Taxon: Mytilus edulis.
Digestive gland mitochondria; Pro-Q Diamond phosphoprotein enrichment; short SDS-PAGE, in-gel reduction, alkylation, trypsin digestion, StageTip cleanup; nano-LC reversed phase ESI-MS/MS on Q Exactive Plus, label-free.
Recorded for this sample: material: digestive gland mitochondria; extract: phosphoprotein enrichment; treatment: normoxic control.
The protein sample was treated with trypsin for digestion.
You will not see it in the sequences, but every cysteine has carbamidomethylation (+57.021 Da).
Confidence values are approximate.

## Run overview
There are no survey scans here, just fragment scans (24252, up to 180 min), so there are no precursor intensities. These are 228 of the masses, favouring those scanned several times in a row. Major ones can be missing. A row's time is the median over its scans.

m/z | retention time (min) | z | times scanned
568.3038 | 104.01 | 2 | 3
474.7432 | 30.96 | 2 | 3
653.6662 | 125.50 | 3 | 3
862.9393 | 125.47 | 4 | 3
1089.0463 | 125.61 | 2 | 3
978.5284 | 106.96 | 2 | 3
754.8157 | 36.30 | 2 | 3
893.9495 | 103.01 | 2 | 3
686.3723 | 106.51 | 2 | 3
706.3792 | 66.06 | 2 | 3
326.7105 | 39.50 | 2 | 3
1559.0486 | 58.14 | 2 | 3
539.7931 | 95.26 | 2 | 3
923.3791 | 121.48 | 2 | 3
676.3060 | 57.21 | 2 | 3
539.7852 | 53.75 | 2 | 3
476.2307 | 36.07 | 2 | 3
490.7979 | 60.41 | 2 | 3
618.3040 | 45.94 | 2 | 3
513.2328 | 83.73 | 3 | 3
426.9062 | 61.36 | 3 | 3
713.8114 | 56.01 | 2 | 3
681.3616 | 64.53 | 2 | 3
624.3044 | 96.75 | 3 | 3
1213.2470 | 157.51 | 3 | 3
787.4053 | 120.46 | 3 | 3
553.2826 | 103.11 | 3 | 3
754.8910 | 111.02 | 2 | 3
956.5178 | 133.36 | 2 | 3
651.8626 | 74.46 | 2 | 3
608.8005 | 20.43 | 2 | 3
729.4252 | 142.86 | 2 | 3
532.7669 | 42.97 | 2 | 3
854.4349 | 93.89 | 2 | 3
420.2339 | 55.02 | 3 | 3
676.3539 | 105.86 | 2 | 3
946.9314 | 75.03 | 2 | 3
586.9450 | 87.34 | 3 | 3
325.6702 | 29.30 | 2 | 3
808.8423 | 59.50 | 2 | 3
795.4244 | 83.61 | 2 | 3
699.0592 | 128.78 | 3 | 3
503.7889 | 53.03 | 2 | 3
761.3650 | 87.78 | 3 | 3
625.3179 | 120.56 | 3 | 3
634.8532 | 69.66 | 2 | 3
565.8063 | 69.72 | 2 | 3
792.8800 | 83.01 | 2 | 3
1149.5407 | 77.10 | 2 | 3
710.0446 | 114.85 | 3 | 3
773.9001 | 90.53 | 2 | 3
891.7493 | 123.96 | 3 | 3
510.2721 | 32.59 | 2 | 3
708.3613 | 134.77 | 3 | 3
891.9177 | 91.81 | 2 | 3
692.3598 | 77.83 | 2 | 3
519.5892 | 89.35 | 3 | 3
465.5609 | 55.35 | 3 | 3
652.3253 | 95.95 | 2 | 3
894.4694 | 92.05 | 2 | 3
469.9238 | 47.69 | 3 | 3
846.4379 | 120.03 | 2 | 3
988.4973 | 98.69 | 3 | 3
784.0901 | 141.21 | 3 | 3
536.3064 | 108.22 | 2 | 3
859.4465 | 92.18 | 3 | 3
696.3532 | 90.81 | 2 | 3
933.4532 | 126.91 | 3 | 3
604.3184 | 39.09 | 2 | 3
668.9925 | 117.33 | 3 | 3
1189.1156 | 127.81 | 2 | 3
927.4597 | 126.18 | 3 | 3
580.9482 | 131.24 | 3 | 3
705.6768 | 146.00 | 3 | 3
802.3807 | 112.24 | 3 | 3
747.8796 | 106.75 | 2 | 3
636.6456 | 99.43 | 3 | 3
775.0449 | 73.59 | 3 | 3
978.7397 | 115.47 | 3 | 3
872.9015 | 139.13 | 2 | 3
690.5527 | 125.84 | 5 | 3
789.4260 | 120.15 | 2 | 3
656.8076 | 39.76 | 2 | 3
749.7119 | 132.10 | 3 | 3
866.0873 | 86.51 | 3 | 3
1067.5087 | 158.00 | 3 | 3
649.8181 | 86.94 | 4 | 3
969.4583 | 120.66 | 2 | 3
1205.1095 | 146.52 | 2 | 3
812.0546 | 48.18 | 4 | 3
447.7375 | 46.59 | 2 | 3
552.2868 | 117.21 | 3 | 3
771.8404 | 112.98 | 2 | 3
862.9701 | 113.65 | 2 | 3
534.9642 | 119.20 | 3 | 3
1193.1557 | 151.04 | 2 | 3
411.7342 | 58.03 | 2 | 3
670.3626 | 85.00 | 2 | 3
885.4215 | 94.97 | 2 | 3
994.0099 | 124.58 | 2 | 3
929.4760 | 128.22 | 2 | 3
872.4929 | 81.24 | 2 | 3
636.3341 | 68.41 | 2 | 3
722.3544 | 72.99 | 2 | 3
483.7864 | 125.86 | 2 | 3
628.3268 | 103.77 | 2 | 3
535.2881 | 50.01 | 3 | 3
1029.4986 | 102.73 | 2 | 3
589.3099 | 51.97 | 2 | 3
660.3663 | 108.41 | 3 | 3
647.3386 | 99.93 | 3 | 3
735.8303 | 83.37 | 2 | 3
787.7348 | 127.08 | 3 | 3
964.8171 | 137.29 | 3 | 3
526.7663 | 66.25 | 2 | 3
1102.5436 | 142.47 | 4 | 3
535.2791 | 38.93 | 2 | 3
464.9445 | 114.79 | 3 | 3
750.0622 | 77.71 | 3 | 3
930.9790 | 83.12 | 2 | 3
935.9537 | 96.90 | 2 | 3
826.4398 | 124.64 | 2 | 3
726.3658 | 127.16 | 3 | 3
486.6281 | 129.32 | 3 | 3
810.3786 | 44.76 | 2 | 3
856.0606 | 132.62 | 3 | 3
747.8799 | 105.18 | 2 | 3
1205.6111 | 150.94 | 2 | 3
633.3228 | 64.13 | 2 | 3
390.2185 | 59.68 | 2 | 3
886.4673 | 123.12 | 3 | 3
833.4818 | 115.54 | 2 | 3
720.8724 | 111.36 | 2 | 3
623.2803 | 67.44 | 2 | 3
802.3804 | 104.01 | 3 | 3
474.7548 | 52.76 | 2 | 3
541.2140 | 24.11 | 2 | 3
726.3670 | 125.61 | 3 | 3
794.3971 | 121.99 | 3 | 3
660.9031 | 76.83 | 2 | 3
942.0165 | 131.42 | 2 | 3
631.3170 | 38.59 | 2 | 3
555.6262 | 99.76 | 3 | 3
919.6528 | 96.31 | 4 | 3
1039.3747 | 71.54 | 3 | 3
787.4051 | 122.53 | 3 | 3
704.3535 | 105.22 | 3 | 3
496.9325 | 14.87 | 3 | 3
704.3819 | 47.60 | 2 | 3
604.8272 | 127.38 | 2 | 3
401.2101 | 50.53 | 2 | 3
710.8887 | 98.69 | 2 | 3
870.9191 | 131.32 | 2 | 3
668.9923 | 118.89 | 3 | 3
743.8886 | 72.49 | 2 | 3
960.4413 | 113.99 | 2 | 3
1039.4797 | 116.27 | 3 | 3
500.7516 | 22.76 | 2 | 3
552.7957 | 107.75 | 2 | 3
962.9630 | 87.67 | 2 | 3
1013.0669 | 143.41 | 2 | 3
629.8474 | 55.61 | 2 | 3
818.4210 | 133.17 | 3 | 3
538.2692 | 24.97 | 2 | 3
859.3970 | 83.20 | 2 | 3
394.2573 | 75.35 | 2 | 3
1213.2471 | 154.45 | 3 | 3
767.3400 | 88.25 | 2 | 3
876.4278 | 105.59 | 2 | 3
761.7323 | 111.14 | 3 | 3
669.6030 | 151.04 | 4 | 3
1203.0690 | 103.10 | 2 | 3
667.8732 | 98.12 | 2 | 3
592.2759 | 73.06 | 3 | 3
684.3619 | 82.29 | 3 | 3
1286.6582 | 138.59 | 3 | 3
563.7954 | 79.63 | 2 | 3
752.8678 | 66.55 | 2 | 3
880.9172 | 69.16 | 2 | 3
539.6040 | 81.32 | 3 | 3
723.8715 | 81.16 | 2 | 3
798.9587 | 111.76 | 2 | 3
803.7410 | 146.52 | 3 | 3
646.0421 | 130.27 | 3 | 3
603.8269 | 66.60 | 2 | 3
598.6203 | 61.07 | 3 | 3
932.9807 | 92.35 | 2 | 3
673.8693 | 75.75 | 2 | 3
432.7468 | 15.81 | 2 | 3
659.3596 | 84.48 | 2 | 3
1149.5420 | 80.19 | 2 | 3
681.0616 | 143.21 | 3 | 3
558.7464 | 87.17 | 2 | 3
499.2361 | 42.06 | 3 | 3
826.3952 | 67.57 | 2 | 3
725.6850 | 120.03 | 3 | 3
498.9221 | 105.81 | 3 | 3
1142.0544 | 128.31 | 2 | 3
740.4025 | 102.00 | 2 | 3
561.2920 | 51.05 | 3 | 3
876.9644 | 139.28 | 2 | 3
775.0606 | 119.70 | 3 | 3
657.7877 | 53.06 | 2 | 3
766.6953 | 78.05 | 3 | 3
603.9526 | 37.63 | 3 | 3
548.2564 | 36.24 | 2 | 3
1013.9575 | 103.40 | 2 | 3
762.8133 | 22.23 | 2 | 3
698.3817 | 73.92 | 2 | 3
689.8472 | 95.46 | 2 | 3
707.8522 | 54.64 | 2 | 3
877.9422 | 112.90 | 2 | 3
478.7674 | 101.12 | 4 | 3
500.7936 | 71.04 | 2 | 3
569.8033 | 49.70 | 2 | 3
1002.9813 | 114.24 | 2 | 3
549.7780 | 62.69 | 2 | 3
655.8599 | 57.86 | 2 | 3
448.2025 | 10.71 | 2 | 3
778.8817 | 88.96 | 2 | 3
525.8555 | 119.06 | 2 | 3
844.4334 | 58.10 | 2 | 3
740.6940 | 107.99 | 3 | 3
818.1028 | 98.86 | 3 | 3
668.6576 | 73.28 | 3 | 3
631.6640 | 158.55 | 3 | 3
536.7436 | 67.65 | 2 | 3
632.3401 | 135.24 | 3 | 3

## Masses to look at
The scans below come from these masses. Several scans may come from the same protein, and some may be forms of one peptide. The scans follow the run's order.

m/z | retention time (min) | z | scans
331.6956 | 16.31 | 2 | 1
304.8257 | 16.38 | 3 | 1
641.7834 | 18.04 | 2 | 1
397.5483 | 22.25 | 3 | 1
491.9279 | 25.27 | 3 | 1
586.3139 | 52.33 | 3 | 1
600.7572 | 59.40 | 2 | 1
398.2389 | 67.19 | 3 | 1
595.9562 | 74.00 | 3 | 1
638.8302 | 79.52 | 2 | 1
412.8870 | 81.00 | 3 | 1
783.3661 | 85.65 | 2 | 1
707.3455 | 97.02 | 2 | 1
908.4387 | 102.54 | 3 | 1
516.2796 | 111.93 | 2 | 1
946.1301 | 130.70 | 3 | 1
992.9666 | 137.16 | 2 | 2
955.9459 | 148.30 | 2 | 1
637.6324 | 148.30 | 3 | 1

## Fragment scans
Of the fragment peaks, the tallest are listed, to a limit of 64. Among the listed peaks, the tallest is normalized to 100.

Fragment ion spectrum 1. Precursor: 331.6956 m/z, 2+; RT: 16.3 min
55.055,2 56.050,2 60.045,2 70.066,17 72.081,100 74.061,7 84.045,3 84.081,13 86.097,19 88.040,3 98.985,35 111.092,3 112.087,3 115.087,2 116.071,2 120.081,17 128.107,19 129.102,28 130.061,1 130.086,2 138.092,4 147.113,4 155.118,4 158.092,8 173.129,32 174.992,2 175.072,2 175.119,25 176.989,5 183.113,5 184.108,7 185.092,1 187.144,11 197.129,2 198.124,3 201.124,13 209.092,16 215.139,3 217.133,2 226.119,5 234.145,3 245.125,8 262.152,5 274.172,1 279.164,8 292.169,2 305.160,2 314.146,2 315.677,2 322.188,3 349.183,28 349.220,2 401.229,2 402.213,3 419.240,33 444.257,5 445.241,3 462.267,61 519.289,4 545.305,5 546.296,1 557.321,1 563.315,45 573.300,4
Best match: no reliable match

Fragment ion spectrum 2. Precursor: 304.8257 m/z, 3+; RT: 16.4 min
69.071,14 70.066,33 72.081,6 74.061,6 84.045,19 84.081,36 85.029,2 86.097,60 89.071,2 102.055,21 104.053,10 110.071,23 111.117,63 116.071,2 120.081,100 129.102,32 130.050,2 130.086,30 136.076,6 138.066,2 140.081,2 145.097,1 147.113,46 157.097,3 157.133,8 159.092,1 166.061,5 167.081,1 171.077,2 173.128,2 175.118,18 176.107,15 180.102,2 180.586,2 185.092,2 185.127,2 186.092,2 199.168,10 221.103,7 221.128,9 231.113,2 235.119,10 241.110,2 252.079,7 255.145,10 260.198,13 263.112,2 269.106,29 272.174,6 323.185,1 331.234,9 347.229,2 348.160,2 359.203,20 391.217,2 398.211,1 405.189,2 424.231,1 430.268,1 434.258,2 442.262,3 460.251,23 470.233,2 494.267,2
Best match: MHPSEALK (prob. 0.98)
Marked peaks:
69.071,14[unassigned] 70.066,33[imm P] 72.081,6[unassigned] 74.061,6[y1^2] 84.045,19[imm E-H2O] 84.081,36[imm K-NH3] 85.029,2[unassigned] 86.097,60[imm L/I] 89.071,2[unassigned] 102.055,21[imm E] 104.053,10[imm M] 110.071,23[imm H] 111.117,63[unassigned] 116.071,2[unassigned] 120.081,100[unassigned] 129.102,32[y1-H2O] 130.050,2[unassigned] 130.086,30[y1-NH3] 136.076,6[unassigned] 138.066,2[unassigned] 140.081,2[unassigned] 145.097,1[unassigned] 147.113,46[y1] 157.097,3[unassigned] 157.133,8[unassigned] 159.092,1[unassigned] 166.061,5[unassigned] 167.081,1[unassigned] 171.077,2[unassigned] 173.128,2[unassigned] 175.118,18[unassigned] 176.107,15[unassigned] 180.102,2[unassigned] 180.586,2[unassigned] 185.092,2[unassigned] 185.127,2[unassigned] 186.092,2[unassigned] 199.168,10[unassigned] 221.103,7[unassigned] 221.128,9[unassigned] 231.113,2[unassigned] 235.119,10[unassigned] 241.110,2[a2] 252.079,7[unassigned] 255.145,10[unassigned] 260.198,13[y2] 263.112,2[unassigned] 269.106,29[b2] 272.174,6[unassigned] 323.185,1[unassigned] 331.234,9[y3] 347.229,2[unassigned] 348.160,2[unassigned] 359.203,20[unassigned] 391.217,2[y7^2] 398.211,1[unassigned] 405.189,2[unassigned] 424.231,1[unassigned] 430.268,1[unassigned] 434.258,2[unassigned] 442.262,3[y4-H2O] 460.251,23[unassigned] 470.233,2[unassigned] 494.267,2[unassigned]

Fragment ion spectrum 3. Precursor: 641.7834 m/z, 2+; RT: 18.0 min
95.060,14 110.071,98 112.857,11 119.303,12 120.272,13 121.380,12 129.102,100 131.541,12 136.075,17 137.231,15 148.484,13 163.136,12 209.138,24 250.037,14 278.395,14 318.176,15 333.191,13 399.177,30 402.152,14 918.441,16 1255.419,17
Best match: unassigned

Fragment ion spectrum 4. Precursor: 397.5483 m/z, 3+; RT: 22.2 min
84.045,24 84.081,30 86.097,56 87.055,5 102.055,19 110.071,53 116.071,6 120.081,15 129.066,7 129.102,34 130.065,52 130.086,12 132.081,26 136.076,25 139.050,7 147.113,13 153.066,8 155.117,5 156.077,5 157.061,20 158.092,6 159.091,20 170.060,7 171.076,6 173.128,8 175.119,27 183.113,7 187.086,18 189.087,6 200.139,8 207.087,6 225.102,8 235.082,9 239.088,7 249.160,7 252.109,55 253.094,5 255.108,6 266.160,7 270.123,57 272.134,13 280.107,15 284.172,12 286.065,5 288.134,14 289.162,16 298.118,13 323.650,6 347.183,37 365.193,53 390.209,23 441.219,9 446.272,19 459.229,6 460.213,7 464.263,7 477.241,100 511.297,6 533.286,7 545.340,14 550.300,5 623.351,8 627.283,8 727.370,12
Best match: HNIVSEINHK (prob. 0.99)
Marked peaks:
84.045,24[imm E-H2O] 84.081,30[imm K-NH3] 86.097,56[imm L/I] 87.055,5[imm N] 102.055,19[imm E] 110.071,53[imm H] 116.071,6[unassigned] 120.081,15[unassigned] 129.066,7[unassigned] 129.102,34[y1-H2O] 130.065,52[unassigned] 130.086,12[y1-NH3] 132.081,26[unassigned] 136.076,25[unassigned] 139.050,7[unassigned] 147.113,13[y1] 153.066,8[unassigned] 155.117,5[unassigned] 156.077,5[unassigned] 157.061,20[unassigned] 158.092,6[unassigned] 159.091,20[unassigned] 170.060,7[unassigned] 171.076,6[unassigned] 173.128,8[unassigned] 175.119,27[unassigned] 183.113,7[unassigned] 187.086,18[unassigned] 189.087,6[unassigned] 200.139,8[unassigned] 207.087,6[unassigned] 225.102,8[unassigned] 235.082,9[b2-NH3] 239.088,7[unassigned] 249.160,7[unassigned] 252.109,55[b2] 253.094,5[unassigned] 255.108,6[unassigned] 266.160,7[y2-H2O] 270.123,57[unassigned] 272.134,13[unassigned] 280.107,15[unassigned] 284.172,12[y2] 286.065,5[unassigned] 288.134,14[unassigned] 289.162,16[unassigned] 298.118,13[unassigned] 323.650,6[unassigned] 347.183,37[b3-H2O] 365.193,53[b3] 390.209,23[unassigned] 441.219,9[unassigned] 446.272,19[unassigned] 459.229,6[unassigned] 460.213,7[unassigned] 464.263,7[b4] 477.241,100[unassigned] 511.297,6[y4] 533.286,7[b5-H2O] 545.340,14[unassigned] 550.300,5[unassigned] 623.351,8[unassigned] 627.283,8[unassigned] 727.370,12[y6]

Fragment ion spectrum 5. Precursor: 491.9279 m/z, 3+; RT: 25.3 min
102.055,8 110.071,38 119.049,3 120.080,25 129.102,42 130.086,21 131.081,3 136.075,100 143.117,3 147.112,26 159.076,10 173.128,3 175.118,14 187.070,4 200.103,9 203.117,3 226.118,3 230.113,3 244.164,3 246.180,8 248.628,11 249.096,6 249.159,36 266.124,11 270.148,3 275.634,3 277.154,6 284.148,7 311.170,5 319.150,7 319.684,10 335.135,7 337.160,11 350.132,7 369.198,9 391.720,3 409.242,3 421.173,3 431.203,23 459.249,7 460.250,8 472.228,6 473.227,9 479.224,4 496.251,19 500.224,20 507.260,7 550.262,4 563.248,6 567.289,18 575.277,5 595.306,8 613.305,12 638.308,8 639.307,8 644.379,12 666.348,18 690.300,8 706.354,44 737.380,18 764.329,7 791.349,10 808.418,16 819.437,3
Best match: no peptide assigned

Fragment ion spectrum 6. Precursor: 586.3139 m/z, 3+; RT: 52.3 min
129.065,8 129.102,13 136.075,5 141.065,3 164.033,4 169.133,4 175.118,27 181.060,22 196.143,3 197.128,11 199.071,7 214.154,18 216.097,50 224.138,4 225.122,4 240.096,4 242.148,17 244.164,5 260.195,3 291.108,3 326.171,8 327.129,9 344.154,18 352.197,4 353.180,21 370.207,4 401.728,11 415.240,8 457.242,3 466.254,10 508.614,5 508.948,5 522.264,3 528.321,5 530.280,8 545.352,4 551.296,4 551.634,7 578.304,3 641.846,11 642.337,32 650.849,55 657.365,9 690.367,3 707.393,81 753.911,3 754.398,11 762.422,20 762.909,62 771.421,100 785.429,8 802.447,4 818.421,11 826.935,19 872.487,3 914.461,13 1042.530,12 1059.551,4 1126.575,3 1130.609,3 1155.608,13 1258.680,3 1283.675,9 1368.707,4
Best match: SQQIQLQEQEITRR (prob. 0.99)
Marked peaks:
129.065,8[unassigned] 129.102,13[unassigned] 136.075,5[unassigned] 141.065,3[unassigned] 164.033,4[unassigned] 169.133,4[unassigned] 175.118,27[y1] 181.060,22[unassigned] 196.143,3[unassigned] 197.128,11[unassigned] 199.071,7[b2-NH3] 214.154,18[internal QI-CO] 216.097,50[b2] 224.138,4[unassigned] 225.122,4[unassigned] 240.096,4[unassigned] 242.148,17[internal QI] 244.164,5[unassigned] 260.195,3[unassigned] 291.108,3[unassigned] 326.171,8[unassigned] 327.129,9[b3-NH3] 344.154,18[b3] 352.197,4[unassigned] 353.180,21[unassigned] 370.207,4[internal QQI] 401.728,11[y6^2] 415.240,8[y3-NH3] 457.242,3[b4] 466.254,10[y7^2] 508.614,5[unassigned] 508.948,5[unassigned] 522.264,3[unassigned] 528.321,5[y4-NH3] 530.280,8[y8^2] 545.352,4[y4] 551.296,4[unassigned] 551.634,7[unassigned] 578.304,3[y9-NH3^2] 641.846,11[y10-H2O^2] 642.337,32[y10-NH3^2] 650.849,55[y10^2] 657.365,9[y5-NH3] 690.367,3[unassigned] 707.393,81[y11^2] 753.911,3[unassigned] 754.398,11[unassigned] 762.422,20[y12-H2O^2] 762.909,62[y12-NH3^2] 771.421,100[y12^2] 785.429,8[y6-NH3] 802.447,4[y6] 818.421,11[unassigned] 826.935,19[y13-NH3^2] 872.487,3[unassigned] 914.461,13[y7-NH3] 1042.530,12[y8-NH3] 1059.551,4[y8] 1126.575,3[unassigned] 1130.609,3[unassigned] 1155.608,13[y9-NH3] 1258.680,3[unassigned] 1283.675,9[y10-NH3] 1368.707,4[unassigned]

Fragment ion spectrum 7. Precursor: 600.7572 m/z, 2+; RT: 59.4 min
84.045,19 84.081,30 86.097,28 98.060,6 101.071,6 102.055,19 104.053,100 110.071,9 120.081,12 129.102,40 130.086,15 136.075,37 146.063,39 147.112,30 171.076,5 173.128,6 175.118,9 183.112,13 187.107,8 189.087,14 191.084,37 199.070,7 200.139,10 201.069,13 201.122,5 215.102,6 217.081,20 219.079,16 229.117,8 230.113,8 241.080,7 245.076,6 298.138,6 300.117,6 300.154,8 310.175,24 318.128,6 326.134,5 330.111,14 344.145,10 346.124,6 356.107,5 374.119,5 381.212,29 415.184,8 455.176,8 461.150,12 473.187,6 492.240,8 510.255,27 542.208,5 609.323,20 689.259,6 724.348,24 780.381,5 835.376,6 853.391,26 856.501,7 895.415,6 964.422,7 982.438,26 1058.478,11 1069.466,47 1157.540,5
Best match: MSEEDVEAYK (prob. 0.99)
Marked peaks:
84.045,19[imm E-H2O] 84.081,30[imm K-NH3] 86.097,28[unassigned] 98.060,6[unassigned] 101.071,6[unassigned] 102.055,19[imm E] 104.053,100[imm M] 110.071,9[unassigned] 120.081,12[unassigned] 129.102,40[y1-H2O] 130.086,15[y1-NH3] 136.075,37[imm Y] 146.063,39[unassigned] 147.112,30[y1] 171.076,5[unassigned] 173.128,6[unassigned] 175.118,9[unassigned] 183.112,13[unassigned] 187.107,8[internal DV-CO] 189.087,14[internal SE-CO] 191.084,37[a2] 199.070,7[internal SE-H2O] 200.139,10[unassigned] 201.069,13[b2-H2O] 201.122,5[internal VE-CO] 215.102,6[internal DV] 217.081,20[internal SE] 219.079,16[b2] 229.117,8[internal VE] 230.113,8[unassigned] 241.080,7[unassigned] 245.076,6[internal ED] 298.138,6[unassigned] 300.117,6[unassigned] 300.154,8[internal VEA] 310.175,24[y2] 318.128,6[unassigned] 326.134,5[internal EDV-H2O] 330.111,14[b3-H2O] 344.145,10[internal EDV] 346.124,6[internal SEE] 356.107,5[internal EED-H2O] 374.119,5[internal EED] 381.212,29[y3] 415.184,8[internal DVEA] 455.176,8[unassigned] 461.150,12[internal SEED] 473.187,6[internal EEDV] 492.240,8[y4-H2O] 510.255,27[y4] 542.208,5[unassigned] 609.323,20[y5] 689.259,6[unassigned] 724.348,24[y6] 780.381,5[unassigned] 835.376,6[y7-H2O] 853.391,26[y7] 856.501,7[unassigned] 895.415,6[unassigned] 964.422,7[y8-H2O] 982.438,26[y8] 1058.478,11[unassigned] 1069.466,47[y9] 1157.540,5[unassigned]

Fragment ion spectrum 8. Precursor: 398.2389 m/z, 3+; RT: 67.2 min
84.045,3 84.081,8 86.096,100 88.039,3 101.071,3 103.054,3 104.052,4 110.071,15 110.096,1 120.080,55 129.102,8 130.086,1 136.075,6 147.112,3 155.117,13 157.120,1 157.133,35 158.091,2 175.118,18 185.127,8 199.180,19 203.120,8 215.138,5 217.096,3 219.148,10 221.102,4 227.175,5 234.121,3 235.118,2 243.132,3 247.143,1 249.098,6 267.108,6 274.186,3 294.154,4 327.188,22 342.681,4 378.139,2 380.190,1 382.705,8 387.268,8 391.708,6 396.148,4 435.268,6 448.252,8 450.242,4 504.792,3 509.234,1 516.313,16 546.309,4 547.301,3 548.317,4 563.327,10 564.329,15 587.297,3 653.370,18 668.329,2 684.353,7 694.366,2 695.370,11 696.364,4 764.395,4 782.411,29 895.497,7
Best match: ALIIEHELVR (prob. 0.99)
Marked peaks:
84.045,3[imm E-H2O] 84.081,8[unassigned] 86.096,100[imm L/I] 88.039,3[unassigned] 101.071,3[unassigned] 103.054,3[unassigned] 104.052,4[unassigned] 110.071,15[imm H] 110.096,1[unassigned] 120.080,55[unassigned] 129.102,8[unassigned] 130.086,1[unassigned] 136.075,6[unassigned] 147.112,3[unassigned] 155.117,13[unassigned] 157.120,1[unassigned] 157.133,35[a2] 158.091,2[y1-NH3] 175.118,18[y1] 185.127,8[b2] 199.180,19[internal LI-CO] 203.120,8[unassigned] 215.138,5[internal IE-CO] 217.096,3[unassigned] 219.148,10[unassigned] 221.102,4[unassigned] 227.175,5[internal LI] 234.121,3[unassigned] 235.118,2[unassigned] 243.132,3[internal IE] 247.143,1[unassigned] 249.098,6[internal EH-H2O] 267.108,6[internal EH] 274.186,3[y2] 294.154,4[unassigned] 327.188,22[y5^2] 342.681,4[unassigned] 378.139,2[internal EHE-H2O] 380.190,1[internal IEH] 382.705,8[y6-H2O^2] 387.268,8[y3] 391.708,6[y6^2] 396.148,4[internal EHE] 435.268,6[unassigned] 448.252,8[y7^2] 450.242,4[unassigned] 504.792,3[y8^2] 509.234,1[internal IEHE] 516.313,16[y4] 546.309,4[unassigned] 547.301,3[unassigned] 548.317,4[unassigned] 563.327,10[unassigned] 564.329,15[unassigned] 587.297,3[unassigned] 653.370,18[y5] 668.329,2[unassigned] 684.353,7[unassigned] 694.366,2[unassigned] 695.370,11[unassigned] 696.364,4[unassigned] 764.395,4[y6-H2O] 782.411,29[y6] 895.497,7[y7]

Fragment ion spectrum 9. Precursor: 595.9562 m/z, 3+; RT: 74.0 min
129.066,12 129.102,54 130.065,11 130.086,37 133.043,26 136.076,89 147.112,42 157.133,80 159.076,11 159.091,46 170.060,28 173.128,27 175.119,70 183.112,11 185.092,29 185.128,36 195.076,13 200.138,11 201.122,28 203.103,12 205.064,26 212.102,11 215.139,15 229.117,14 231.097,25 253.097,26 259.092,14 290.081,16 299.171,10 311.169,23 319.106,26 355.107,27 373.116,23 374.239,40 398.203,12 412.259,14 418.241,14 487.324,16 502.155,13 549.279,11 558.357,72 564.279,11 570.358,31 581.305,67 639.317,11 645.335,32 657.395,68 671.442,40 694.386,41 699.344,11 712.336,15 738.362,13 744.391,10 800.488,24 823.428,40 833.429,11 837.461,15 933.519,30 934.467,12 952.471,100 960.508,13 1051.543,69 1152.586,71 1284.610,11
Best match: AIM(ox)GNMTVEEIYKDR (prob. 0.80); AIMGNM(ox)TVEEIYKDR (prob. 0.20)
Positional isomers that this scan does not fully resolve.
Marked peaks (first sequence):
129.066,12[unassigned] 129.102,54[unassigned] 130.065,11[unassigned] 130.086,37[unassigned] 133.043,26[unassigned] 136.076,89[imm Y] 147.112,42[unassigned] 157.133,80[a2] 159.076,11[unassigned] 159.091,46[unassigned] 170.060,28[unassigned] 173.128,27[unassigned] 175.119,70[y1] 183.112,11[unassigned] 185.092,29[unassigned] 185.128,36[b2] 195.076,13[unassigned] 200.138,11[unassigned] 201.122,28[unassigned] 203.103,12[unassigned] 205.064,26[unassigned] 212.102,11[unassigned] 215.139,15[unassigned] 229.117,14[unassigned] 231.097,25[unassigned] 253.097,26[unassigned] 259.092,14[unassigned] 290.081,16[unassigned] 299.171,10[unassigned] 311.169,23[unassigned] 319.106,26[internal M(ox)GN] 355.107,27[unassigned] 373.116,23[unassigned] 374.239,40[unassigned] 398.203,12[unassigned] 412.259,14[unassigned] 418.241,14[y3] 487.324,16[unassigned] 502.155,13[unassigned] 549.279,11[unassigned] 558.357,72[unassigned] 564.279,11[y4-NH3] 570.358,31[unassigned] 581.305,67[y4] 639.317,11[unassigned] 645.335,32[unassigned] 657.395,68[unassigned] 671.442,40[unassigned] 694.386,41[y5] 699.344,11[y11^2] 712.336,15[unassigned] 738.362,13[unassigned] 744.391,10[unassigned] 800.488,24[unassigned] 823.428,40[y6] 833.429,11[unassigned] 837.461,15[unassigned] 933.519,30[unassigned] 934.467,12[y7-H2O] 952.471,100[y7] 960.508,13[unassigned] 1051.543,69[y8] 1152.586,71[y9] 1284.610,11[unassigned]

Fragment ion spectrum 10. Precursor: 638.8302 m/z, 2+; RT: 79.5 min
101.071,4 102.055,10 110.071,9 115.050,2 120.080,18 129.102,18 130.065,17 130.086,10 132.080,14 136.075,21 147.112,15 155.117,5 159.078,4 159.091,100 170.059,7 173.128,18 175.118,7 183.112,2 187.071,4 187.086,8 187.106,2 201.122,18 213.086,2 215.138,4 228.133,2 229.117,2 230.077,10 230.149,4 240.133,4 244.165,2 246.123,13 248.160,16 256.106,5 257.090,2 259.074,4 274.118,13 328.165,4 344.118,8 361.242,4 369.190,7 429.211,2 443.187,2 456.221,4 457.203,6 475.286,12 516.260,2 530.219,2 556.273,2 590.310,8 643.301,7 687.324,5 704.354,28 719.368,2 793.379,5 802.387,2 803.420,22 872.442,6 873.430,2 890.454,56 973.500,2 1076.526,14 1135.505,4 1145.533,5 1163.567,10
Best match: LSWSVNDNITK (prob. 0.99)
Marked peaks:
101.071,4[unassigned] 102.055,10[unassigned] 110.071,9[unassigned] 115.050,2[unassigned] 120.080,18[unassigned] 129.102,18[y1-H2O] 130.065,17[unassigned] 130.086,10[y1-NH3] 132.080,14[unassigned] 136.075,21[unassigned] 147.112,15[y1] 155.117,5[unassigned] 159.078,4[unassigned] 159.091,100[imm W] 170.059,7[unassigned] 173.128,18[a2] 175.118,7[unassigned] 183.112,2[b2-H2O] 187.071,4[unassigned] 187.086,8[unassigned] 187.106,2[internal SV] 201.122,18[b2] 213.086,2[unassigned] 215.138,4[internal IT] 228.133,2[internal NI] 229.117,2[unassigned] 230.077,10[internal ND] 230.149,4[y2-H2O] 240.133,4[unassigned] 244.165,2[unassigned] 246.123,13[internal SW-CO] 248.160,16[y2] 256.106,5[internal SW-H2O] 257.090,2[unassigned] 259.074,4[unassigned] 274.118,13[internal SW] 328.165,4[unassigned] 344.118,8[internal NDN] 361.242,4[y3] 369.190,7[b3-H2O] 429.211,2[unassigned] 443.187,2[internal VNDN] 456.221,4[b4-H2O] 457.203,6[internal NDNI] 475.286,12[y4] 516.260,2[unassigned] 530.219,2[unassigned] 556.273,2[unassigned] 590.310,8[y5] 643.301,7[unassigned] 687.324,5[y6-NH3] 704.354,28[y6] 719.368,2[unassigned] 793.379,5[unassigned] 802.387,2[unassigned] 803.420,22[y7] 872.442,6[y8-H2O] 873.430,2[y8-NH3] 890.454,56[y8] 973.500,2[unassigned] 1076.526,14[y9] 1135.505,4[unassigned] 1145.533,5[unassigned] 1163.567,10[y10]

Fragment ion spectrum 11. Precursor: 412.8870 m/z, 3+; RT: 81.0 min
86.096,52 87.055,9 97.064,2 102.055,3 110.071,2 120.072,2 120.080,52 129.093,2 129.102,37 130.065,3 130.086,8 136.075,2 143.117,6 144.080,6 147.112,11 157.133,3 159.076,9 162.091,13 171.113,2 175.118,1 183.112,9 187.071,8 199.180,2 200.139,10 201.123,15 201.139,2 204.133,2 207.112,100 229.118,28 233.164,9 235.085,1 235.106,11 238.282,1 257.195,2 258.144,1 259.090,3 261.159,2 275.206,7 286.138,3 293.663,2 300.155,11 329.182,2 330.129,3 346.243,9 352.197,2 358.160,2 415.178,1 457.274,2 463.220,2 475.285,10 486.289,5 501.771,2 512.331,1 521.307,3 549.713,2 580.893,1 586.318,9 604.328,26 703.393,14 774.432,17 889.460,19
Best match: SFLDAVEEAKK (prob. 0.99)
Marked peaks:
86.096,52[imm L/I] 87.055,9[unassigned] 97.064,2[unassigned] 102.055,3[imm E] 110.071,2[unassigned] 120.072,2[unassigned] 120.080,52[imm F] 129.093,2[unassigned] 129.102,37[y1-H2O] 130.065,3[unassigned] 130.086,8[y1-NH3] 136.075,2[unassigned] 143.117,6[internal AV-CO] 144.080,6[unassigned] 147.112,11[y1] 157.133,3[unassigned] 159.076,9[internal DA-CO] 162.091,13[unassigned] 171.113,2[internal AV] 175.118,1[unassigned] 183.112,9[unassigned] 187.071,8[internal DA] 199.180,2[unassigned] 200.139,10[internal AK] 201.123,15[internal LD-CO] 201.139,2[unassigned] 204.133,2[unassigned] 207.112,100[a2] 229.118,28[internal LD] 233.164,9[internal FL-CO] 235.085,1[unassigned] 235.106,11[b2] 238.282,1[unassigned] 257.195,2[y2-H2O] 258.144,1[unassigned] 259.090,3[internal EE] 261.159,2[internal FL] 275.206,7[y2] 286.138,3[internal DAV] 293.663,2[y5-H2O^2] 300.155,11[internal LDA] 329.182,2[internal EAK] 330.129,3[internal EEA] 346.243,9[y3] 352.197,2[y6^2] 358.160,2[internal VEE] 415.178,1[internal DAVE] 457.274,2[y4-H2O] 463.220,2[b4] 475.285,10[y4] 486.289,5[unassigned] 501.771,2[y9^2] 512.331,1[unassigned] 521.307,3[unassigned] 549.713,2[unassigned] 580.893,1[unassigned] 586.318,9[y5-H2O] 604.328,26[y5] 703.393,14[y6] 774.432,17[y7] 889.460,19[y8]

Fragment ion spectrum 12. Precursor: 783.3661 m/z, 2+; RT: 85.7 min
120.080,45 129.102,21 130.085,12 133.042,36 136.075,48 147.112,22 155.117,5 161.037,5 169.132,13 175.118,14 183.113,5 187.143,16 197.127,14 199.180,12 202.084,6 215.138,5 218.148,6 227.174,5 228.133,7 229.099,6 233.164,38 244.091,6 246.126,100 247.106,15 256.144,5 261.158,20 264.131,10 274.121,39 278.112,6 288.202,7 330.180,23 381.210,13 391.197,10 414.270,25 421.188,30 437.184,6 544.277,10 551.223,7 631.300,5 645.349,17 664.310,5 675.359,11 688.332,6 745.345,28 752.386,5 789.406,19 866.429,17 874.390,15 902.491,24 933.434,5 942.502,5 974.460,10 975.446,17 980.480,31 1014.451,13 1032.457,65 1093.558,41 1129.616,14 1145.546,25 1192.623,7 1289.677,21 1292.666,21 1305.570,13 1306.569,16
Best match: FLCLGTEGGSYYAK (prob. 0.99)
Marked peaks:
120.080,45[imm F] 129.102,21[y1-H2O] 130.085,12[y1-NH3] 133.042,36[imm C(cam)] 136.075,48[imm Y] 147.112,22[y1] 155.117,5[unassigned] 161.037,5[unassigned] 169.132,13[unassigned] 175.118,14[unassigned] 183.113,5[unassigned] 187.143,16[unassigned] 197.127,14[unassigned] 199.180,12[unassigned] 202.084,6[unassigned] 215.138,5[unassigned] 218.148,6[y2] 227.174,5[unassigned] 228.133,7[unassigned] 229.099,6[unassigned] 233.164,38[a2] 244.091,6[internal EGG] 246.126,100[unassigned] 247.106,15[unassigned] 256.144,5[unassigned] 261.158,20[b2] 264.131,10[unassigned] 274.121,39[unassigned] 278.112,6[unassigned] 288.202,7[unassigned] 330.180,23[unassigned] 381.210,13[y3] 391.197,10[unassigned] 414.270,25[unassigned] 421.188,30[b3] 437.184,6[unassigned] 544.277,10[y4] 551.223,7[unassigned] 631.300,5[y5] 645.349,17[unassigned] 664.310,5[unassigned] 675.359,11[unassigned] 688.332,6[y6] 745.345,28[y7] 752.386,5[unassigned] 789.406,19[unassigned] 866.429,17[unassigned] 874.390,15[y8] 902.491,24[unassigned] 933.434,5[unassigned] 942.502,5[unassigned] 974.460,10[unassigned] 975.446,17[y9] 980.480,31[unassigned] 1014.451,13[y10-H2O] 1032.457,65[y10] 1093.558,41[unassigned] 1129.616,14[unassigned] 1145.546,25[y11] 1192.623,7[unassigned] 1289.677,21[unassigned] 1292.666,21[unassigned] 1305.570,13[y12] 1306.569,16[y12 isotope]
Probable second peptide in the scan: CIYNLLNSSSPAVK (2+, m/z 783.40): 274.121 b2 | 414.270 y4 | 437.184 b3 | 551.223 b4 | 664.310 b5 | 675.359 y7 | 789.406 y8 | 902.491 y9 | 1129.616 y11

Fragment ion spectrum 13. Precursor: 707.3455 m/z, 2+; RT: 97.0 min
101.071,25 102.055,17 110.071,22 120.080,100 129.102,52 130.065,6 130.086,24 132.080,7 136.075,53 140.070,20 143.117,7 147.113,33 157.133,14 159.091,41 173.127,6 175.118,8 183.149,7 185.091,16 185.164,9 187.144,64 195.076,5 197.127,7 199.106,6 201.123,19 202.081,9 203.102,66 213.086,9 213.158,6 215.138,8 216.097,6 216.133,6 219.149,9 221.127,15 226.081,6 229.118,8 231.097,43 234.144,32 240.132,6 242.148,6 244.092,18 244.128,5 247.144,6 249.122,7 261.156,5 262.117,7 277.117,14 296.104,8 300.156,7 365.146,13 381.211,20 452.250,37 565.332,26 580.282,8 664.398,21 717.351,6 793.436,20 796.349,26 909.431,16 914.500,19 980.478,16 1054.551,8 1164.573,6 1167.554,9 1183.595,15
Best match: TEENFEVIAFSK (prob. 0.99)
Marked peaks:
101.071,25[unassigned] 102.055,17[imm E] 110.071,22[unassigned] 120.080,100[imm F] 129.102,52[y1-H2O] 130.065,6[unassigned] 130.086,24[y1-NH3] 132.080,7[unassigned] 136.075,53[unassigned] 140.070,20[unassigned] 143.117,7[unassigned] 147.113,33[y1] 157.133,14[unassigned] 159.091,41[unassigned] 173.127,6[unassigned] 175.118,8[unassigned] 183.149,7[unassigned] 185.091,16[unassigned] 185.164,9[internal VI-CO] 187.144,64[unassigned] 195.076,5[unassigned] 197.127,7[unassigned] 199.106,6[unassigned] 201.123,19[internal EV-CO] 202.081,9[unassigned] 203.102,66[a2] 213.086,9[b2-H2O] 213.158,6[internal VI] 215.138,8[unassigned] 216.097,6[internal EN-CO] 216.133,6[y2-H2O] 219.149,9[unassigned] 221.127,15[unassigned] 226.081,6[internal EN-H2O] 229.118,8[internal EV] 231.097,43[b2] 234.144,32[y2] 240.132,6[unassigned] 242.148,6[unassigned] 244.092,18[internal EN] 244.128,5[unassigned] 247.144,6[unassigned] 249.122,7[internal FE-CO] 261.156,5[unassigned] 262.117,7[internal NF] 277.117,14[internal FE] 296.104,8[unassigned] 300.156,7[unassigned] 365.146,13[unassigned] 381.211,20[y3] 452.250,37[y4] 565.332,26[y5] 580.282,8[unassigned] 664.398,21[y6] 717.351,6[unassigned] 793.436,20[y7] 796.349,26[unassigned] 909.431,16[unassigned] 914.500,19[unassigned] 980.478,16[unassigned] 1054.551,8[y9] 1164.573,6[unassigned] 1167.554,9[unassigned] 1183.595,15[y10]

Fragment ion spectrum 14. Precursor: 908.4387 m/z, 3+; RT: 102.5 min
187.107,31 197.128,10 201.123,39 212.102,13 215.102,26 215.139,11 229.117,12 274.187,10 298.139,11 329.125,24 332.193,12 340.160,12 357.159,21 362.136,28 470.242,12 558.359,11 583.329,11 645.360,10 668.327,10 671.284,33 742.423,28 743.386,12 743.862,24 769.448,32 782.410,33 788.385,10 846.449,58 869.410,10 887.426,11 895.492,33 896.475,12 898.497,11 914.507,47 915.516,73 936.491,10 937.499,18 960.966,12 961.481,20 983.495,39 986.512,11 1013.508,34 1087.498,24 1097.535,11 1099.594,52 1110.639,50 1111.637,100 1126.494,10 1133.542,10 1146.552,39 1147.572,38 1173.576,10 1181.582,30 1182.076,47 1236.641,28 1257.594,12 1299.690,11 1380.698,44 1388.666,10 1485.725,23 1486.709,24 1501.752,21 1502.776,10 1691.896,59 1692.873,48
Best match: DVM(ox)PACLNDPTLGSHGFIHLEEVR (prob. 0.99)
Marked peaks:
187.107,31[a2] 197.128,10[unassigned] 201.123,39[unassigned] 212.102,13[unassigned] 215.102,26[b2] 215.139,11[unassigned] 229.117,12[unassigned] 274.187,10[y2] 298.139,11[b3-CH4SO] 329.125,24[internal PAC] 332.193,12[unassigned] 340.160,12[unassigned] 357.159,21[unassigned] 362.136,28[b3] 470.242,12[unassigned] 558.359,11[unassigned] 583.329,11[unassigned] 645.360,10[y5] 668.327,10[unassigned] 671.284,33[internal PACLND] 742.423,28[unassigned] 743.386,12[unassigned] 743.862,24[unassigned] 769.448,32[unassigned] 782.410,33[y6] 788.385,10[unassigned] 846.449,58[y15^2] 869.410,10[unassigned] 887.426,11[unassigned] 895.492,33[y7] 896.475,12[unassigned] 898.497,11[unassigned] 914.507,47[unassigned] 915.516,73[unassigned] 936.491,10[unassigned] 937.499,18[unassigned] 960.966,12[y17^2] 961.481,20[unassigned] 983.495,39[unassigned] 986.512,11[unassigned] 1013.508,34[unassigned] 1087.498,24[b20-H2O^2] 1097.535,11[y19^2] 1099.594,52[y9] 1110.639,50[unassigned] 1111.637,100[unassigned] 1126.494,10[unassigned] 1133.542,10[unassigned] 1146.552,39[unassigned] 1147.572,38[unassigned] 1173.576,10[unassigned] 1181.582,30[y21^2] 1182.076,47[y21^2 isotope] 1236.641,28[y10] 1257.594,12[unassigned] 1299.690,11[unassigned] 1380.698,44[y12] 1388.666,10[unassigned] 1485.725,23[unassigned] 1486.709,24[unassigned] 1501.752,21[unassigned] 1502.776,10[unassigned] 1691.896,59[y15] 1692.873,48[unassigned]

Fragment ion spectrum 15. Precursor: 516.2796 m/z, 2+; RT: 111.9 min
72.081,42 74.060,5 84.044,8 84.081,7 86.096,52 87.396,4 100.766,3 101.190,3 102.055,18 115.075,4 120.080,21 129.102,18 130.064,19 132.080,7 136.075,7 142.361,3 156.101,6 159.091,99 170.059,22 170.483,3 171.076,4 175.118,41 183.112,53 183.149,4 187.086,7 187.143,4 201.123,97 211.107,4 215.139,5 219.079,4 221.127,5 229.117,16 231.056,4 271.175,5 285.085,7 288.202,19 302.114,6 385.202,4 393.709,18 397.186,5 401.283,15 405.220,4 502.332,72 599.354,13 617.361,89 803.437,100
Best match: EVWDTLLR (prob. 0.99)
Marked peaks:
72.081,42[imm V] 74.060,5[imm T] 84.044,8[imm E-H2O] 84.081,7[unassigned] 86.096,52[imm L/I] 87.396,4[unassigned] 100.766,3[unassigned] 101.190,3[unassigned] 102.055,18[a1] 115.075,4[unassigned] 120.080,21[unassigned] 129.102,18[unassigned] 130.064,19[unassigned] 132.080,7[unassigned] 136.075,7[unassigned] 142.361,3[unassigned] 156.101,6[unassigned] 159.091,99[imm W] 170.059,22[unassigned] 170.483,3[unassigned] 171.076,4[unassigned] 175.118,41[y1] 183.112,53[unassigned] 183.149,4[unassigned] 187.086,7[unassigned] 187.143,4[internal TL-CO] 201.123,97[a2] 211.107,4[b2-H2O] 215.139,5[internal TL] 219.079,4[unassigned] 221.127,5[unassigned] 229.117,16[b2] 231.056,4[unassigned] 271.175,5[y2-NH3] 285.085,7[unassigned] 288.202,19[y2] 302.114,6[internal WD] 385.202,4[unassigned] 393.709,18[y6-NH3^2] 397.186,5[b3-H2O] 401.283,15[y3] 405.220,4[unassigned] 502.332,72[y4] 599.354,13[y5-H2O] 617.361,89[y5] 803.437,100[y6]

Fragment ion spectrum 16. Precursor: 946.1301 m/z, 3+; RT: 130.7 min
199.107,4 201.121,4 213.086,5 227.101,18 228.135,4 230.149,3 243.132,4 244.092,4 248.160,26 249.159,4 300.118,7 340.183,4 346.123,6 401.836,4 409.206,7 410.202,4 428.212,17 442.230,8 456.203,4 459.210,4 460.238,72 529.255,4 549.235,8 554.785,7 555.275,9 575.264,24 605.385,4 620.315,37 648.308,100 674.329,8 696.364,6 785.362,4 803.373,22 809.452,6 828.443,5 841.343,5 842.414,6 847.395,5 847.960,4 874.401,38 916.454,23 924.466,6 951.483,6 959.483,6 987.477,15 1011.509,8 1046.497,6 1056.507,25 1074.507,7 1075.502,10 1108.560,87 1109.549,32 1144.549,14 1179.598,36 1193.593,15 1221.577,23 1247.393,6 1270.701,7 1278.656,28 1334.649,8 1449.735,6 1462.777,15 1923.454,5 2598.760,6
Best match: RDNYVPEISFIDQNDIIEVDPDTK picked at isotope +1 (prob. 0.95)
Marked peaks:
199.107,4[internal PE-CO] 201.121,4[internal IS] 213.086,5[internal DP] 227.101,18[internal PE] 228.135,4[unassigned] 230.149,3[y2-H2O] 243.132,4[internal EI] 244.092,4[internal DQ] 248.160,26[y2] 249.159,4[unassigned] 300.118,7[unassigned] 340.183,4[internal PEI] 346.123,6[unassigned] 401.836,4[unassigned] 409.206,7[unassigned] 410.202,4[unassigned] 428.212,17[unassigned] 442.230,8[y4-H2O] 456.203,4[unassigned] 459.210,4[unassigned] 460.238,72[y4] 529.255,4[b9-NH3^2] 549.235,8[b4] 554.785,7[unassigned] 555.275,9[unassigned] 575.264,24[y5] 605.385,4[unassigned] 620.315,37[unassigned] 648.308,100[b5] 674.329,8[y6] 696.364,6[unassigned] 785.362,4[y7-H2O] 803.373,22[y7] 809.452,6[unassigned] 828.443,5[unassigned] 841.343,5[unassigned] 842.414,6[unassigned] 847.395,5[unassigned] 847.960,4[unassigned] 874.401,38[b7] 916.454,23[y8] 924.466,6[unassigned] 951.483,6[unassigned] 959.483,6[a8] 987.477,15[b8] 1011.509,8[y9-H2O] 1046.497,6[unassigned] 1056.507,25[b9-H2O] 1074.507,7[b9] 1075.502,10[b9 isotope] 1108.560,87[unassigned] 1109.549,32[unassigned] 1144.549,14[y10] 1179.598,36[unassigned] 1193.593,15[unassigned] 1221.577,23[b10] 1247.393,6[unassigned] 1270.701,7[unassigned] 1278.656,28[unassigned] 1334.649,8[b11] 1449.735,6[unassigned] 1462.777,15[unassigned] 1923.454,5[unassigned] 2598.760,6[unassigned]

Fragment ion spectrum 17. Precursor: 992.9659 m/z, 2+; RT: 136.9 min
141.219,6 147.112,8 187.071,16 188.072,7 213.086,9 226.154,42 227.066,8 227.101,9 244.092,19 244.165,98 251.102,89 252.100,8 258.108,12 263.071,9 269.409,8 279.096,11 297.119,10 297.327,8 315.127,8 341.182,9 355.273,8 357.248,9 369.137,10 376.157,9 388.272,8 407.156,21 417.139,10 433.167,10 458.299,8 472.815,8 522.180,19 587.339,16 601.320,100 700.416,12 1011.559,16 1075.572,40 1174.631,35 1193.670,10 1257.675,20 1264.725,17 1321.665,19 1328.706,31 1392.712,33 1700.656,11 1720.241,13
Best match: DYQDAAM(ox)VDM(ox)ILETLPK (prob. 0.99)
Marked peaks:
141.219,6[unassigned] 147.112,8[y1] 187.071,16[internal DA] 188.072,7[unassigned] 213.086,9[unassigned] 226.154,42[y2-H2O] 227.066,8[unassigned] 227.101,9[unassigned] 244.092,19[internal QD] 244.165,98[y2] 251.102,89[a2] 252.100,8[unassigned] 258.108,12[internal DAA] 263.071,9[internal DM(ox)] 269.409,8[unassigned] 279.096,11[b2] 297.119,10[unassigned] 297.327,8[unassigned] 315.127,8[internal QDA] 341.182,9[unassigned] 355.273,8[unassigned] 357.248,9[y3] 369.137,10[unassigned] 376.157,9[unassigned] 388.272,8[unassigned] 407.156,21[b3] 417.139,10[unassigned] 433.167,10[unassigned] 458.299,8[y4] 472.815,8[unassigned] 522.180,19[b4] 587.339,16[y5] 601.320,100[unassigned] 700.416,12[y6] 1011.559,16[unassigned] 1075.572,40[y9] 1174.631,35[y10] 1193.670,10[unassigned] 1257.675,20[y11-CH4SO] 1264.725,17[unassigned] 1321.665,19[y11] 1328.706,31[y12-CH4SO] 1392.712,33[y12] 1700.656,11[unassigned] 1720.241,13[unassigned]

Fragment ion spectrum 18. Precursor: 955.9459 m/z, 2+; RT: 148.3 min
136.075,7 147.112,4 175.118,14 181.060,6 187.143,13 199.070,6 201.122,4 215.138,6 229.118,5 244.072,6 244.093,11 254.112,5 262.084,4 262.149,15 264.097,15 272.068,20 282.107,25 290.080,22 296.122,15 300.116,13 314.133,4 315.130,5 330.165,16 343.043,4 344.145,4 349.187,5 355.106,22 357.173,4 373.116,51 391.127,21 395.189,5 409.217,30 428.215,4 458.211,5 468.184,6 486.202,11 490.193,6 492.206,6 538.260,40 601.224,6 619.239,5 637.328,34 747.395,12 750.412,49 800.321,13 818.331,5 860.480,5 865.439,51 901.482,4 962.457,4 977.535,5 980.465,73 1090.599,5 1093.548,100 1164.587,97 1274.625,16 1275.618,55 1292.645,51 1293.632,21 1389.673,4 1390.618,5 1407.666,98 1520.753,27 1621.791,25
Best match: ECTLDQALDDIVEFSR (prob. 0.99)
Marked peaks:
136.075,7[unassigned] 147.112,4[unassigned] 175.118,14[y1] 181.060,6[unassigned] 187.143,13[internal TL-CO] 199.070,6[unassigned] 201.122,4[internal LD-CO] 215.138,6[internal TL] 229.118,5[internal LD] 244.072,6[unassigned] 244.093,11[internal DQ] 254.112,5[unassigned] 262.084,4[a2] 262.149,15[y2] 264.097,15[unassigned] 272.068,20[b2-H2O] 282.107,25[unassigned] 290.080,22[b2] 296.122,15[unassigned] 300.116,13[unassigned] 314.133,4[unassigned] 315.130,5[internal DQA] 330.165,16[internal TLD] 343.043,4[unassigned] 344.145,4[internal LDD] 349.187,5[unassigned] 355.106,22[unassigned] 357.173,4[internal LDQ] 373.116,51[b3-H2O] 391.127,21[b3] 395.189,5[unassigned] 409.217,30[y3] 428.215,4[internal LDQA] 458.211,5[unassigned] 468.184,6[unassigned] 486.202,11[b4-H2O] 490.193,6[internal CTLD] 492.206,6[unassigned] 538.260,40[y4] 601.224,6[b5-H2O] 619.239,5[b5] 637.328,34[y5] 747.395,12[unassigned] 750.412,49[y6] 800.321,13[b7-H2O] 818.331,5[b7] 860.480,5[unassigned] 865.439,51[y7] 901.482,4[unassigned] 962.457,4[y8-H2O] 977.535,5[unassigned] 980.465,73[y8] 1090.599,5[unassigned] 1093.548,100[y9] 1164.587,97[y10] 1274.625,16[y11-H2O] 1275.618,55[y11-NH3] 1292.645,51[y11] 1293.632,21[unassigned] 1389.673,4[unassigned] 1390.618,5[unassigned] 1407.666,98[y12] 1520.753,27[y13] 1621.791,25[y14]

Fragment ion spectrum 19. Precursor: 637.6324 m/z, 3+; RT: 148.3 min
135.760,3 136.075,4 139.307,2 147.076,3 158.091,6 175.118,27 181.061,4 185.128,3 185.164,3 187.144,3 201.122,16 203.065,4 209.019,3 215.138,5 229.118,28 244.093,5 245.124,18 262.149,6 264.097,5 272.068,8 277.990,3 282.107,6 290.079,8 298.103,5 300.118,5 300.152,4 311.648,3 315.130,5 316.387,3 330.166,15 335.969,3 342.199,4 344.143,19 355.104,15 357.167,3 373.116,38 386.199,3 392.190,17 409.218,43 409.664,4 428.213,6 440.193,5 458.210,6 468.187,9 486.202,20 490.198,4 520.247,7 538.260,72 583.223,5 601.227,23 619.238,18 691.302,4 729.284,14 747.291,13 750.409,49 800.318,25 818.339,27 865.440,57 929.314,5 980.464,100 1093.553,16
Same neutral mass as scan 18, in a different charge state and at about the same time. The peaks in common include that scan's y1, y2, y3, y4, y6, y7, y8 and y9.
Best match: ECTLDQALDDIVEFSR (prob. 0.99)
Marked peaks:
135.760,3[unassigned] 136.075,4[unassigned] 139.307,2[unassigned] 147.076,3[unassigned] 158.091,6[y1-NH3] 175.118,27[y1] 181.061,4[unassigned] 185.128,3[internal AL] 185.164,3[unassigned] 187.144,3[internal TL-CO] 201.122,16[internal LD-CO] 203.065,4[unassigned] 209.019,3[unassigned] 215.138,5[internal TL] 229.118,28[internal LD] 244.093,5[internal DQ] 245.124,18[y2-NH3] 262.149,6[y2] 264.097,5[unassigned] 272.068,8[b2-H2O] 277.990,3[unassigned] 282.107,6[unassigned] 290.079,8[b2] 298.103,5[unassigned] 300.118,5[unassigned] 300.152,4[internal ALD] 311.648,3[unassigned] 315.130,5[internal DQA] 316.387,3[unassigned] 330.166,15[internal TLD] 335.969,3[unassigned] 342.199,4[internal IVE] 344.143,19[internal LDD] 355.104,15[unassigned] 357.167,3[unassigned] 373.116,38[b3-H2O] 386.199,3[unassigned] 392.190,17[y3-NH3] 409.218,43[y3] 409.664,4[unassigned] 428.213,6[internal LDQA] 440.193,5[unassigned] 458.210,6[unassigned] 468.187,9[unassigned] 486.202,20[b4-H2O] 490.198,4[internal CTLD] 520.247,7[y4-H2O] 538.260,72[y4] 583.223,5[unassigned] 601.227,23[b5-H2O] 619.238,18[b5] 691.302,4[unassigned] 729.284,14[b6-H2O] 747.291,13[b6] 750.409,49[y6] 800.318,25[b7-H2O] 818.339,27[b7] 865.440,57[y7] 929.314,5[unassigned] 980.464,100[y8] 1093.553,16[y9]

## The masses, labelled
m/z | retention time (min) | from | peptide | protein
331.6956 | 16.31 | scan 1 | not assigned | -
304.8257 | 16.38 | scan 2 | MHPSEALK | TROVE2 (A0A8S3SZ51)
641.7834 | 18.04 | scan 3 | not assigned | -
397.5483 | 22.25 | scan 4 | HNIVSEINHK | Uncharacterized protein (A0A8S3SI03)
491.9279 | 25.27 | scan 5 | not assigned | -
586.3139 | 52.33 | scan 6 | SQQIQLQEQEITRR | FLOT (A0A8S3UFP1)
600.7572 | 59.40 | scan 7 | MSEEDVEAYK | EPHX4 (A0A8S3ULQ1)
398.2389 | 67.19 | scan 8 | ALIIEHELVR | TROVE2 (A0A8S3SZ51)
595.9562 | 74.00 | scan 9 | AIM(ox)GNMTVEEIYKDR (site uncertain) | FLOT (A0A8S3UFP1)
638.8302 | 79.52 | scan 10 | LSWSVNDNITK | TROVE2 (A0A8S3SZ51)
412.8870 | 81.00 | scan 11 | SFLDAVEEAKK | TROVE2 (A0A8S3SZ51)
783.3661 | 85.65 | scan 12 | FLCLGTEGGSYYAK | TROVE2 (A0A8S3SZ51)
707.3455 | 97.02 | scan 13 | TEENFEVIAFSK | TROVE2 (A0A8S3SZ51)
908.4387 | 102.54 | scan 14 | DVM(ox)PACLNDPTLGSHGFIHLEEVR | EPHX4 (A0A8S3ULQ1)
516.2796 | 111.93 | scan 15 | EVWDTLLR | TROVE2 (A0A8S3SZ51)
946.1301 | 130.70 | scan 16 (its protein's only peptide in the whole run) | RDNYVPEISFIDQNDIIEVDPDTK picked at isotope +1 | Small ribosomal subunit protein eS17 (A0A8S3QLB0) (rests on one peptide)
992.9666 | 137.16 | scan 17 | DYQDAAM(ox)VDM(ox)ILETLPK | FLOT (A0A8S3UFP1)
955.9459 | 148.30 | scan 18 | ECTLDQALDDIVEFSR | Uncharacterized protein (A0A8S3SI03)
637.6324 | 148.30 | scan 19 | ECTLDQALDDIVEFSR | Uncharacterized protein (A0A8S3SI03)

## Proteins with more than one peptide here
- Scans 2, 8, 10, 11, 12, 13 and 15: 7 peptides of TROVE2 (MEDL_36844, A0A8S3SZ51). These scans cover residues 26-39, 162-172, 183-192, 204-211, 278-288, 344-355 and 415-422 of its 477 residues.
- Scans 4, 18 and 19: 2 peptides of Uncharacterized protein (MEDL_33274, A0A8S3SI03). These scans cover residues 15-24 and 51-66 of its 150 residues.
- Scans 6, 9 and 17: 3 peptides of FLOT (MEDL_56872, A0A8S3UFP1). These scans cover residues 105-119, 289-302 and 374-390 of its 453 residues.
- Scans 7 and 14: 2 peptides of EPHX4 (MEDL_55303, A0A8S3ULQ1). These scans cover residues 24-47 and 227-236 of its 328 residues.